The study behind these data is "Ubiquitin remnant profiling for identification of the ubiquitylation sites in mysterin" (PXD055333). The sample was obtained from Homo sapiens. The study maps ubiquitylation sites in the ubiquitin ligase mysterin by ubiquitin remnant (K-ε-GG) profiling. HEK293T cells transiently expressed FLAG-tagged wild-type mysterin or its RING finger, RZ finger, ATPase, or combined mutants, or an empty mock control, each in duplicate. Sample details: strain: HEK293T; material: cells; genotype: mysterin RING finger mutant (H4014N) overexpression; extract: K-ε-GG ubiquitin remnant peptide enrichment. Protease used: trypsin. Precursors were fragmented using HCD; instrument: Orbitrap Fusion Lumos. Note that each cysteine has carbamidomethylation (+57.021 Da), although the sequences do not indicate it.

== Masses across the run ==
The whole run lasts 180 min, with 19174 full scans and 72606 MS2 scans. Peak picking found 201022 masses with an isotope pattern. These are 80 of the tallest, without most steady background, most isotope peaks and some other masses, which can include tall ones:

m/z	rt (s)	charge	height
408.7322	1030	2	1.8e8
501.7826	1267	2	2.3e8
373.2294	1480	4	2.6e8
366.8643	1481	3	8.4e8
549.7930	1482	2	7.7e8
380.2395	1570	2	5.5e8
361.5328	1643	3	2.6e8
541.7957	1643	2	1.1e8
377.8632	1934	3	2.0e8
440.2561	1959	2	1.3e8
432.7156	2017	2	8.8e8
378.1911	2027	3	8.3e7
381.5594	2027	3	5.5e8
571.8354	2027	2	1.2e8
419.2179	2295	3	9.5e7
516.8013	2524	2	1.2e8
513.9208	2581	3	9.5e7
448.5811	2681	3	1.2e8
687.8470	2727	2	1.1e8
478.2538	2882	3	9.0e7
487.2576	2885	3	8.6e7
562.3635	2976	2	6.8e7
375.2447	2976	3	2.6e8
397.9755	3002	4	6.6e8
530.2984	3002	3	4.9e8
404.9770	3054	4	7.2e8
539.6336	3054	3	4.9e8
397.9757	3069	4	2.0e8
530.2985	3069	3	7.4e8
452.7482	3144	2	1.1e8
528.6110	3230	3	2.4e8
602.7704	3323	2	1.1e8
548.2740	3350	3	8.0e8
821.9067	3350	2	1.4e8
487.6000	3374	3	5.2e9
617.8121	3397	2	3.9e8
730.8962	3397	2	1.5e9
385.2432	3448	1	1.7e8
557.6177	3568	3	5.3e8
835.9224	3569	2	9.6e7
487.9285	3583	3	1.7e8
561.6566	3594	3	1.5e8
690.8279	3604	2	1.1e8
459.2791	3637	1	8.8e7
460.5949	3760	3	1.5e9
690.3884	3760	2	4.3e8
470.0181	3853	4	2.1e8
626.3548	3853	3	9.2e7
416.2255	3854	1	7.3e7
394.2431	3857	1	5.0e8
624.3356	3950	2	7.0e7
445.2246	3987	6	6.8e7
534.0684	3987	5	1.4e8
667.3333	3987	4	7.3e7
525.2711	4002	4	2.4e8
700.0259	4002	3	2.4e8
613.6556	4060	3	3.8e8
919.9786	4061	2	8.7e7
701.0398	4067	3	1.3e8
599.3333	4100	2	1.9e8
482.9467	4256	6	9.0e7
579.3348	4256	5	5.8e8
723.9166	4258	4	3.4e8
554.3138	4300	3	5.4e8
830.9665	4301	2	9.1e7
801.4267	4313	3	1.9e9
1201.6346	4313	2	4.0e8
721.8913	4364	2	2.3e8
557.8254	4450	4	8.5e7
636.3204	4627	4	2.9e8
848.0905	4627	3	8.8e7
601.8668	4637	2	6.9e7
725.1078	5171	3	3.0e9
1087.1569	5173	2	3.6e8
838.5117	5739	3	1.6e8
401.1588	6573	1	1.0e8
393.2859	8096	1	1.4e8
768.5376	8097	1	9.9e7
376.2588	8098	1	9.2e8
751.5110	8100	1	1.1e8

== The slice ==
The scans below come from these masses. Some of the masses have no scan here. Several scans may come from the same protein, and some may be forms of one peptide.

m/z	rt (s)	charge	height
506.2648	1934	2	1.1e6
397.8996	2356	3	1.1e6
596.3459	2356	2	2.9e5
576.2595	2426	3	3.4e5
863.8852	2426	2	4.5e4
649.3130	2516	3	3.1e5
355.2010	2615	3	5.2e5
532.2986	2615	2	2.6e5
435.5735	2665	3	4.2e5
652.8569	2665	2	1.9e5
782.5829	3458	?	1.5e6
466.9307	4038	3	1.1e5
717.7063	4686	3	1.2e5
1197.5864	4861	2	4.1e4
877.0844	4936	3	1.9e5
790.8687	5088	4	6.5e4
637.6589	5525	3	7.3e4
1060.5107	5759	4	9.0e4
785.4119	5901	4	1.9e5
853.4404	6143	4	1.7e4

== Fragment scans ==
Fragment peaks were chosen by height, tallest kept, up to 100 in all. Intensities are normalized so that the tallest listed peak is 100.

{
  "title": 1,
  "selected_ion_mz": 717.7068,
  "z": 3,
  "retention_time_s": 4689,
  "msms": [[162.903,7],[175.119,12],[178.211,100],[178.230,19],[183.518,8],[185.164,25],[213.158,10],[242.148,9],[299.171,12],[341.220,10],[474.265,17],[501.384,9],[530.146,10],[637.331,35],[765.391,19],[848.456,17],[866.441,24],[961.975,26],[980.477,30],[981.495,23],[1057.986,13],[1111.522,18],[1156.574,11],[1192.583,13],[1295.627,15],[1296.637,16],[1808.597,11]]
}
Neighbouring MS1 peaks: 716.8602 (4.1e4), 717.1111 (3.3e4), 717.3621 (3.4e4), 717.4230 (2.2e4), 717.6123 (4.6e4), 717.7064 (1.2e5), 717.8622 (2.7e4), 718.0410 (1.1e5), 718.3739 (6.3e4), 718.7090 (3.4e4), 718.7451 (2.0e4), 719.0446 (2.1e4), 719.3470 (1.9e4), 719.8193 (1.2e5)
Peaks accounted for: 175.119 y1 +R, 474.265 y4 +GLE, 637.331 y5 +Y, 765.391 y6 +Q, 866.441 y7 +T, 980.477 y8 +N, 1111.522 y9 +M, 1295.627 y11 +AL, 213.158 b2 +VI, 341.220 b3 +Q, 185.164 a2, 242.148 internal IQ, 1296.637 y11 13C
Best match: VIQCLK[GG]ALMNTQYGLER [0.99]

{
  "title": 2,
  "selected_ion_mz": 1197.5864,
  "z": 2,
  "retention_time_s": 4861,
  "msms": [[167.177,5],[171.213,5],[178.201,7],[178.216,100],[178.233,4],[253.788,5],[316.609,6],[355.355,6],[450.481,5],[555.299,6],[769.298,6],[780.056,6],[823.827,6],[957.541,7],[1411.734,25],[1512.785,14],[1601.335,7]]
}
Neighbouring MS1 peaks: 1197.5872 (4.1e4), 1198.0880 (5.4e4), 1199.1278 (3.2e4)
Peaks accounted for: 957.541 y8, 1411.734 y12, 1512.785 y13 +T, 769.298 b6
Best match: AEEYEFLTPVEEAPK[GG]GMLAR [0.60]

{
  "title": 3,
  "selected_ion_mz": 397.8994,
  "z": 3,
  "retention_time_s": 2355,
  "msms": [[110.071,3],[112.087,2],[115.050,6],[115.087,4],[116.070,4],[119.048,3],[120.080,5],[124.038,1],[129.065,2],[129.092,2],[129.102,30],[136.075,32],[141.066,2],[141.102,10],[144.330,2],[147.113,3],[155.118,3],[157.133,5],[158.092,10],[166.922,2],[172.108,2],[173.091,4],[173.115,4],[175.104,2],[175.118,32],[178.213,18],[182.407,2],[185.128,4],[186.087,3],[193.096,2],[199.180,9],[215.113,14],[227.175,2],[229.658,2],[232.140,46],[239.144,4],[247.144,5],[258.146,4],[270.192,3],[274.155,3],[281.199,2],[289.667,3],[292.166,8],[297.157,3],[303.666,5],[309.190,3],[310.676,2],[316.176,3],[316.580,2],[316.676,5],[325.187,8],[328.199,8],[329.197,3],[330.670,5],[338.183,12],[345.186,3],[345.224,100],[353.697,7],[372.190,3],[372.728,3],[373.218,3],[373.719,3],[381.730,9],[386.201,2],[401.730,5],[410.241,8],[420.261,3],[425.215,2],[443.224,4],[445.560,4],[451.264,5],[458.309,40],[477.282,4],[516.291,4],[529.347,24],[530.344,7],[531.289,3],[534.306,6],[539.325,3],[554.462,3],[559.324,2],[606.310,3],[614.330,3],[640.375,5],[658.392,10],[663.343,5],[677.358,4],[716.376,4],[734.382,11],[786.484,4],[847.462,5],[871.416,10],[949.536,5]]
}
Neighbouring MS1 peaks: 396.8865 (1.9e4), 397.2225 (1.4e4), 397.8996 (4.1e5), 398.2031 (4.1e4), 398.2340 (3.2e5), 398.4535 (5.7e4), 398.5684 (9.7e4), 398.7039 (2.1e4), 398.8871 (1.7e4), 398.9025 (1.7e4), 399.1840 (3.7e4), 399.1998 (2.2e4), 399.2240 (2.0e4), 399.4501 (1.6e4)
Peaks accounted for: 175.118 y1 +R, 232.140 y2 +G, 345.224 y3 +L, 173.115 y3^2, 458.309 y4 +L, 229.658 y4^2, 529.347 y5 +A, 658.392 y6 +E, 292.166 b2 +KY, 534.306 b3 +K[GG], 663.343 b4 +E, 734.382 b5 +A, 847.462 b6 +L, 158.092 y1-NH3, 215.113 y2-NH3, 328.199 y3-NH3, 640.375 y6-H2O, 274.155 b2-H2O, 516.291 b3-H2O, 716.376 b5-H2O, 157.133 internal AL-CO, 185.128 internal AL, 199.180 internal LL-CO, 227.175 internal LL, 372.190 internal K[GG]E, 425.215 internal K[GG]EA-H2O, 443.224 internal K[GG]EA, 112.087 R-NH3 immonium, 136.075 Y immonium
Best match: KYK[GG]EALLGR [0.98]

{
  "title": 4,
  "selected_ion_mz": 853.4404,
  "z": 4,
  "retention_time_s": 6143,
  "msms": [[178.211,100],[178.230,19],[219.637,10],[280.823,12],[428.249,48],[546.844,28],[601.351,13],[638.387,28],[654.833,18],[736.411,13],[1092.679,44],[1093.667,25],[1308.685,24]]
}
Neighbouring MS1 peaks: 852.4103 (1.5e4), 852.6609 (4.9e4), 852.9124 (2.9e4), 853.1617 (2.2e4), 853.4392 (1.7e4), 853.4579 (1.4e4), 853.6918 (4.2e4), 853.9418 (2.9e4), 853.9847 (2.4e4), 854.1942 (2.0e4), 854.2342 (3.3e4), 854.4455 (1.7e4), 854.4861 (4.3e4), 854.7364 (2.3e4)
Peaks accounted for: 428.249 y4, 638.387 y6 +PL, 1308.685 y12, 654.833 y12^2
Best match: INELQAELQAFK[GG]SQFGALPADCNIPLPPSK [0.60]

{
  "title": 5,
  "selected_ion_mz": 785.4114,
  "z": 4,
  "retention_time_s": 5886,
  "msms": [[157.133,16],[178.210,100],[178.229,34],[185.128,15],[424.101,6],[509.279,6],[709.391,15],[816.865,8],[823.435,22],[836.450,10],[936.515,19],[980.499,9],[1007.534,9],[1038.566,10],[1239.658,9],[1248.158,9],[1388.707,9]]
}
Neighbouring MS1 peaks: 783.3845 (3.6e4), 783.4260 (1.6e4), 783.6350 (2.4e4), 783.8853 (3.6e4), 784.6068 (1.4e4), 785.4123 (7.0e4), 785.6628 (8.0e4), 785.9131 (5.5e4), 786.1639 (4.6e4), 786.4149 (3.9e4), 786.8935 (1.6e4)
Peaks accounted for: 509.279 y4, 709.391 y6 +SL, 823.435 y7 +N, 936.515 y8 +L, 185.128 b2 +LA, 157.133 a2
Best match: LAESMIQNLIK[GG]HLPDQEQLNSLSQFK [0.60]

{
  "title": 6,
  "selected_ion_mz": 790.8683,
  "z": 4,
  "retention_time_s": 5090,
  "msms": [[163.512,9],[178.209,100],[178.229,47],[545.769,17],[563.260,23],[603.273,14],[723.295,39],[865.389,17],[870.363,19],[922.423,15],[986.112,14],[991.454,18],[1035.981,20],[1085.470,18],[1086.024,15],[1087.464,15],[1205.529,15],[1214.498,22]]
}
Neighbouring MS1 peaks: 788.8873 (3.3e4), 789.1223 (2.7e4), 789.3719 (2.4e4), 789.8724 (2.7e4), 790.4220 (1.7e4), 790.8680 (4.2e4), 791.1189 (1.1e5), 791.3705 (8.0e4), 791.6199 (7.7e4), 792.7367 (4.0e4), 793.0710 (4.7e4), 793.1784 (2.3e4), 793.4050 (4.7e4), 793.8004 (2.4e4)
Peaks accounted for: 563.260 y4, 723.295 y5 +C, 870.363 y6 +F, 1085.470 y8 +NT, 1214.498 y9 +E, 865.389 y12^2 +CK[GG]L, 1035.981 y15^2 +DLL, 991.454 b8, 545.769 b9^2 +V, 1205.529 b10 +D, 603.273 b10^2
Best match: VNENKYENVDLLCK[GG]LENTFCCQQK [0.90]

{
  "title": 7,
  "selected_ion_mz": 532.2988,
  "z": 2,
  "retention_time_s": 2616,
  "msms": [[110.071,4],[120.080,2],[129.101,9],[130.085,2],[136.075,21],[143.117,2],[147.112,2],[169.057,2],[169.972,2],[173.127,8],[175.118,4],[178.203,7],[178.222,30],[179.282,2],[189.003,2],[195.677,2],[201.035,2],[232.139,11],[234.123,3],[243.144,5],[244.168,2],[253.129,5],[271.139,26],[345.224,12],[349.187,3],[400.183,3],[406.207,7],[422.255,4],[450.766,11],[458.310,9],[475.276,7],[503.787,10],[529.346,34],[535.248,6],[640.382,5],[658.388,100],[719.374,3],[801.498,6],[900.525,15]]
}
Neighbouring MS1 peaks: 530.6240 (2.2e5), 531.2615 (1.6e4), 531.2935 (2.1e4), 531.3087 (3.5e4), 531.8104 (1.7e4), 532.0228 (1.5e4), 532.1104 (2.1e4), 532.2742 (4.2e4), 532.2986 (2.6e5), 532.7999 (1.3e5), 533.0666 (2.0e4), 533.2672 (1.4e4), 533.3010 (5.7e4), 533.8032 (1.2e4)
Against scan 3, this peptide measures about 128.09 Da lighter. The peaks in common include that scan's y1, y2, y3, y4, y5 and y6. Shifted by that mass: scan 3's b3 to 406.207 (b2 here), b4 to 535.248 (b3 here), b6 to 719.374 (b5 here).
Peaks accounted for: 175.118 y1 +R, 232.139 y2 +G, 345.224 y3 +L, 458.310 y4 +L, 529.346 y5 +A, 658.388 y6 +E, 900.525 y7 +K[GG], 450.766 y7^2, 406.207 b2 +YK[GG], 535.248 b3 +E, 719.374 b5 +AL, 640.382 y6-H2O, 136.075 Y immonium
Best match: YK[GG]EALLGR [0.99]

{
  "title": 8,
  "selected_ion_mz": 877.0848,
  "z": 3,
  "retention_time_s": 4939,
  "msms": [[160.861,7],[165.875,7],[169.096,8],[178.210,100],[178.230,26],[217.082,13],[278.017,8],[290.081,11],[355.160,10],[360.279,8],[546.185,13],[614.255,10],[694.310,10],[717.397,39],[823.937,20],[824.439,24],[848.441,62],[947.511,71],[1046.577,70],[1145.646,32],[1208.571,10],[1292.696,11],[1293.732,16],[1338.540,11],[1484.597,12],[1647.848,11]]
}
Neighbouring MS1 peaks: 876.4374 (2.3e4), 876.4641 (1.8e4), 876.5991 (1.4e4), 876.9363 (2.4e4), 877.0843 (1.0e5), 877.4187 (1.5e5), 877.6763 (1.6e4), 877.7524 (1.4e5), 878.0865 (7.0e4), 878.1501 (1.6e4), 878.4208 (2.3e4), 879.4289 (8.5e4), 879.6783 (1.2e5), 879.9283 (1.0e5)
Peaks accounted for: 717.397 y5, 848.441 y6 +M, 947.511 y7 +V, 1046.577 y8 +V, 1145.646 y9 +V, 823.937 y13^2, 217.082 b2 +SE, 694.310 b6, 1484.597 b12, 290.081 internal CE, 355.160 internal PEQ, 824.439 y13^2 13C
Best match: SEYSNLCEPEQFVVVMSNVK[GG]R [0.90]

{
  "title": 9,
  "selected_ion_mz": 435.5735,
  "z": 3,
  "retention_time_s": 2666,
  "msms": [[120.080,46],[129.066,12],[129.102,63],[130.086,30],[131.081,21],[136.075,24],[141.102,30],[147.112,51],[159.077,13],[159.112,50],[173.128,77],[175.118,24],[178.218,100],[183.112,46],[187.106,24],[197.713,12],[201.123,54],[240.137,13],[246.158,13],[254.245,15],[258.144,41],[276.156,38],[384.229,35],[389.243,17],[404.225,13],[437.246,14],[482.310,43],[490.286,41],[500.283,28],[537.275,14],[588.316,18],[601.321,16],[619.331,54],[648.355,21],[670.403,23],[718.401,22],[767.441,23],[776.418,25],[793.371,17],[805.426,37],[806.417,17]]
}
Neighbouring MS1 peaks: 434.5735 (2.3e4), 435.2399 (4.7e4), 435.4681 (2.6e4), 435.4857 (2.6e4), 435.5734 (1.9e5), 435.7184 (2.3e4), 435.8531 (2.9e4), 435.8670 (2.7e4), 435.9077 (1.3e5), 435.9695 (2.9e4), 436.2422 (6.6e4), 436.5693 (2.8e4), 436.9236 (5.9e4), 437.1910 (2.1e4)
Peaks accounted for: 147.112 y1 +K, 276.156 y2 +E, 389.243 y3 +L, 490.286 y4 +T, 619.331 y5 +E, 718.401 y6 +V, 805.426 y7 +S, 159.077 b2 +AS, 500.283 b4 +K[GG]V, 129.102 y1-H2O, 130.086 y1-NH3, 258.144 y2-H2O, 601.321 y5-H2O, 131.081 a2
Best match: ASK[GG]VSVETLEK [0.99]

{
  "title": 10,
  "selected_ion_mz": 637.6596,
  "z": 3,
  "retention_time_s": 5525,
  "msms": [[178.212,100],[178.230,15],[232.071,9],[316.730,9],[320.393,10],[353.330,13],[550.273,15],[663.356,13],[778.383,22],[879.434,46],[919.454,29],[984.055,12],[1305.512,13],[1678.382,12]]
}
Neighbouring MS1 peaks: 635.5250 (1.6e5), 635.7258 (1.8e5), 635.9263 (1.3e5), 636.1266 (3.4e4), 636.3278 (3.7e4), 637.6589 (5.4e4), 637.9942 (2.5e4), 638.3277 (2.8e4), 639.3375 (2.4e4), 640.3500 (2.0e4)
Peaks accounted for: 550.273 y4, 663.356 y5 +L, 778.383 y6 +D, 879.434 y7 +T, 919.454 b7
Best match: K[GG]VSVEDFLTDLNNFR [0.90]

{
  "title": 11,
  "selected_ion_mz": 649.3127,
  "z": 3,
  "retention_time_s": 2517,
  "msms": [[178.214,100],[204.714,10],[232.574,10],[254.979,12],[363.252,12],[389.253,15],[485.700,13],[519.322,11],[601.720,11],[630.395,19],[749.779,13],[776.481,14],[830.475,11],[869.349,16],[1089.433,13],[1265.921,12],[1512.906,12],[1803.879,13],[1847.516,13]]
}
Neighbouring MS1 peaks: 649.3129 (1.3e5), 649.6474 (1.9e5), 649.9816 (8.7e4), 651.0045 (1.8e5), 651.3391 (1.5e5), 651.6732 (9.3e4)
Peaks accounted for: 389.253 y2 +K[GG]K, 630.395 y4 +LQ, 830.475 y6 +AE, 869.349 b7-H2O, 485.700 b8-H2O^2
Best match: EFTDHQETQAELQK[GG]K [0.60]

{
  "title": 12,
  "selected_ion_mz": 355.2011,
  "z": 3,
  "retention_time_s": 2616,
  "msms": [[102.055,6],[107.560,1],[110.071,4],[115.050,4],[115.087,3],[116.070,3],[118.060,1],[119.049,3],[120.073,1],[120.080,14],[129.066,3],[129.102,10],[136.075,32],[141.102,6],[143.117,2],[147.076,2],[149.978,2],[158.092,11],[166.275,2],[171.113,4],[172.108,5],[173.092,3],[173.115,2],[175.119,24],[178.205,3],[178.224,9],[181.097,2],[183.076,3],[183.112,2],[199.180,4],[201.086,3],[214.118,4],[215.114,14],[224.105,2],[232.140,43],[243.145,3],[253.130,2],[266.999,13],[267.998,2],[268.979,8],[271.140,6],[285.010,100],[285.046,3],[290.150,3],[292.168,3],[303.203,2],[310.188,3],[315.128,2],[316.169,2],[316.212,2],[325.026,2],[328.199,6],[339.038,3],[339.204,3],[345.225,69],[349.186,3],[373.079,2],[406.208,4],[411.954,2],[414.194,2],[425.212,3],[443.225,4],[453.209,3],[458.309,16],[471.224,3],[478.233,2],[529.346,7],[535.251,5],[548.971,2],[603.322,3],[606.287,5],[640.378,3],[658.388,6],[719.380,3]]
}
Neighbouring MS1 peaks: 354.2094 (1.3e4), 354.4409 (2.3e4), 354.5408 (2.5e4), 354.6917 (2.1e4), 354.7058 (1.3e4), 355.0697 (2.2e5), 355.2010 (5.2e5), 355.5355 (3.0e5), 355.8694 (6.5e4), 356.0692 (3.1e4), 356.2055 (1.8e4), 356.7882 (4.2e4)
The same neutral mass as scan 7, in a different charge state and at about the same time. Recurring here: that scan's b2, b3, y1, y2, y3, y4, y5 and y6.
Peaks accounted for: 175.119 y1 +R, 232.140 y2 +G, 345.225 y3 +L, 173.115 y3^2, 458.309 y4 +L, 529.346 y5 +A, 658.388 y6 +E, 406.208 b2 +YK[GG], 535.251 b3 +E, 606.287 b4 +A, 158.092 y1-NH3, 215.114 y2-NH3, 328.199 y3-NH3, 640.378 y6-H2O, 143.117 internal LG-CO, 171.113 internal LG, 173.092 internal EA-CO, 183.076 internal EA-H2O, 201.086 internal EA, 425.212 internal K[GG]EA-H2O, 443.225 internal K[GG]EA, 102.055 E immonium, 136.075 Y immonium
Best match: YK[GG]EALLGR [0.99]

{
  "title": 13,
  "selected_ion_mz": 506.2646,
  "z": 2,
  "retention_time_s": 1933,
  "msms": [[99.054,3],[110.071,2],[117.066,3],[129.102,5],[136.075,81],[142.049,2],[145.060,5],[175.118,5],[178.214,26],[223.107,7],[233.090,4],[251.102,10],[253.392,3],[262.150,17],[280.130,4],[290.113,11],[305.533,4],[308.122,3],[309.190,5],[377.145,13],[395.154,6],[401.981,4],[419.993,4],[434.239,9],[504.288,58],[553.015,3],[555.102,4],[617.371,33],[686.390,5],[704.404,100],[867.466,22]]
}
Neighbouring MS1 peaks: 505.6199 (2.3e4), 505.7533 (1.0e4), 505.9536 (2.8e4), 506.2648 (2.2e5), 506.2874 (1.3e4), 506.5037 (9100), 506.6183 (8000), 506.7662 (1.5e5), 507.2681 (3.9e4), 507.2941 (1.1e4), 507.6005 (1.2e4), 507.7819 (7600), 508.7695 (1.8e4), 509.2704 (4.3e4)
Peaks accounted for: 175.118 y1 +R, 262.150 y2 +S, 504.288 y3 +K[GG], 617.371 y4 +I, 309.190 y4^2, 704.404 y5 +S, 867.466 y6 +Y, 434.239 y6^2, 145.060 b2 +GS, 308.122 b3 +Y, 395.154 b4 +S, 686.390 y5-H2O, 290.113 b3-H2O, 377.145 b4-H2O, 117.066 a2, 280.130 a3, 223.107 internal SY-CO, 233.090 internal SY-H2O, 251.102 internal SY, 136.075 Y immonium
Best match: GSYSIK[GG]SR [0.99]

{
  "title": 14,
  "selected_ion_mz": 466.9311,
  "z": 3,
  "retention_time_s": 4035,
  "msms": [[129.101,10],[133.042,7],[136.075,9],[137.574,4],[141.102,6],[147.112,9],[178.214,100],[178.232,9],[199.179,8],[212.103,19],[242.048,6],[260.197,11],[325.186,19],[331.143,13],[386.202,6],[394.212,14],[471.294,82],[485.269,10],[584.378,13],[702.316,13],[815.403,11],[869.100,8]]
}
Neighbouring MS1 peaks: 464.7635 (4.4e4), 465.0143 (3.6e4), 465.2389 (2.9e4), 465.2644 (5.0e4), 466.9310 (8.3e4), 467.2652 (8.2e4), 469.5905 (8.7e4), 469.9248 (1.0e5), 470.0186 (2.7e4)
Peaks accounted for: 147.112 y1 +K, 260.197 y2 +L, 471.294 y4 +PN, 584.378 y5 +L, 331.143 b3 +CGL, 702.316 b5 +K[GG]E, 815.403 b6 +I, 129.101 y1-H2O, 133.042 a1, 212.103 internal PN, 325.186 internal LPN, 485.269 internal LK[GG]E
Best match: CGLK[GG]EILPNLK [0.99]

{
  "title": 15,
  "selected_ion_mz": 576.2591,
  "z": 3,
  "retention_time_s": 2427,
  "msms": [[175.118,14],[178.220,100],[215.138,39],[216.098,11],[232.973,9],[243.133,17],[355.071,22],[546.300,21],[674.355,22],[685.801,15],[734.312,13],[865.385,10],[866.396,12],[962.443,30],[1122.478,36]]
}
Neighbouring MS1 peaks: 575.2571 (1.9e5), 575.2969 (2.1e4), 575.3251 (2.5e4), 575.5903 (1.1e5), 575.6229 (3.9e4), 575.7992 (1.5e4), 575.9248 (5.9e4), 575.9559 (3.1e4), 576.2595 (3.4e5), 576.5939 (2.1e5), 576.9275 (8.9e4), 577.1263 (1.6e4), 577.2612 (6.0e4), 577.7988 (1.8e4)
Peaks accounted for: 175.118 y1 +R, 546.300 y3 +K[GG]E, 674.355 y4 +Q, 962.443 y6 +CQ, 1122.478 y7 +C, 685.801 y9^2 +TF, 243.133 b2 +LE, 734.312 y10-NH3^2, 215.138 a2, 216.098 internal NT
Best match: LENTFCCQQK[GG]ER [0.99]

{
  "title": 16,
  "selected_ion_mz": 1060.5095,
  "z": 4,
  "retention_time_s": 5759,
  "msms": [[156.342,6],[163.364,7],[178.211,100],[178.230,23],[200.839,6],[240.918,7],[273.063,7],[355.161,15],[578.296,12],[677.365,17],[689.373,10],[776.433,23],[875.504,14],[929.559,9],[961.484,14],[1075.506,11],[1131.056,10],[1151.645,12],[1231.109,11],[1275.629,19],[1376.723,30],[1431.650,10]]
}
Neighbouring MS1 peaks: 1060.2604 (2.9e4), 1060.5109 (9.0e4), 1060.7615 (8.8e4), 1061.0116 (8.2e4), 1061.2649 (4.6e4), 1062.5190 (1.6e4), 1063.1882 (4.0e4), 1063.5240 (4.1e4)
Peaks accounted for: 578.296 y5, 677.365 y6 +V, 776.433 y7 +V, 875.504 y8 +V, 1376.723 y12, 1075.506 b9, 1275.629 b11 +SL, 1431.650 b23^2, 355.161 internal PEQ
Best match: HLPDQEQLNSLSQFK[GG]SEYSNLCEPEQFVVVMSNVK as its M+1 isotope [0.60]

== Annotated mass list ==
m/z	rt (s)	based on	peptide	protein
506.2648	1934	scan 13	GSYSIK[GG]SR	ARHGDIA
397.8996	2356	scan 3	KYK[GG]EALLGR	ARHGDIA
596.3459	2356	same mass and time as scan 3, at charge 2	KYK[GG]EALLGR	ARHGDIA
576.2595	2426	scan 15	LENTFCCQQK[GG]ER	DIAPH3
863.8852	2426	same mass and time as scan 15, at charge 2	LENTFCCQQK[GG]ER	DIAPH3
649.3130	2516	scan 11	EFTDHQETQAELQK[GG]K (uncertain)	DIAPH3, if the peptide is right
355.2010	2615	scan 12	YK[GG]EALLGR	ARHGDIA
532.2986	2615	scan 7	YK[GG]EALLGR	ARHGDIA
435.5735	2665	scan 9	ASK[GG]VSVETLEK	DIAPH3
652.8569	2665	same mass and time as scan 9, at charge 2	ASK[GG]VSVETLEK	DIAPH3
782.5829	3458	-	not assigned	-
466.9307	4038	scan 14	CGLK[GG]EILPNLK	DIAPH3
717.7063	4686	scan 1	VIQCLK[GG]ALMNTQYGLER	DIAPH3
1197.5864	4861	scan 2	AEEYEFLTPVEEAPK[GG]GMLAR (uncertain)	ARHGDIA, if the peptide is right
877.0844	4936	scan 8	SEYSNLCEPEQFVVVMSNVK[GG]R	DIAPH3
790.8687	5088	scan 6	VNENKYENVDLLCK[GG]LENTFCCQQK	DIAPH3
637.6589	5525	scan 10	K[GG]VSVEDFLTDLNNFR	DIAPH3
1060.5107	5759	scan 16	HLPDQEQLNSLSQFK[GG]SEYSNLCEPEQFVVVMSNVK as its M+1 isotope (uncertain)	DIAPH3, if the peptide is right
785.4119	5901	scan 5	LAESMIQNLIK[GG]HLPDQEQLNSLSQFK (uncertain)	DIAPH3, if the peptide is right
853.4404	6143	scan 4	INELQAELQAFK[GG]SQFGALPADCNIPLPPSK (uncertain)	DIAPH3, if the peptide is right

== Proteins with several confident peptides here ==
- Scans 1, 6, 8, 9, 10, 14 and 15: 7 peptides of Protein diaphanous homolog 3 (DIAPH3, Q9NSV4). These scans cover residues 246-262, 368-378, 668-693, 775-795, 910-920 and 991-1005 of its 1193 residues. Scans 4, 5, 11 and 16 may belong here too.
- Scans 3, 7, 12 and 13: 3 peptides of Rho GDP-dissociation inhibitor 1 (ARHGDIA, P52565). These scans cover residues 50-58 and 173-180 of its 204 residues. Scan 2 may belong here too.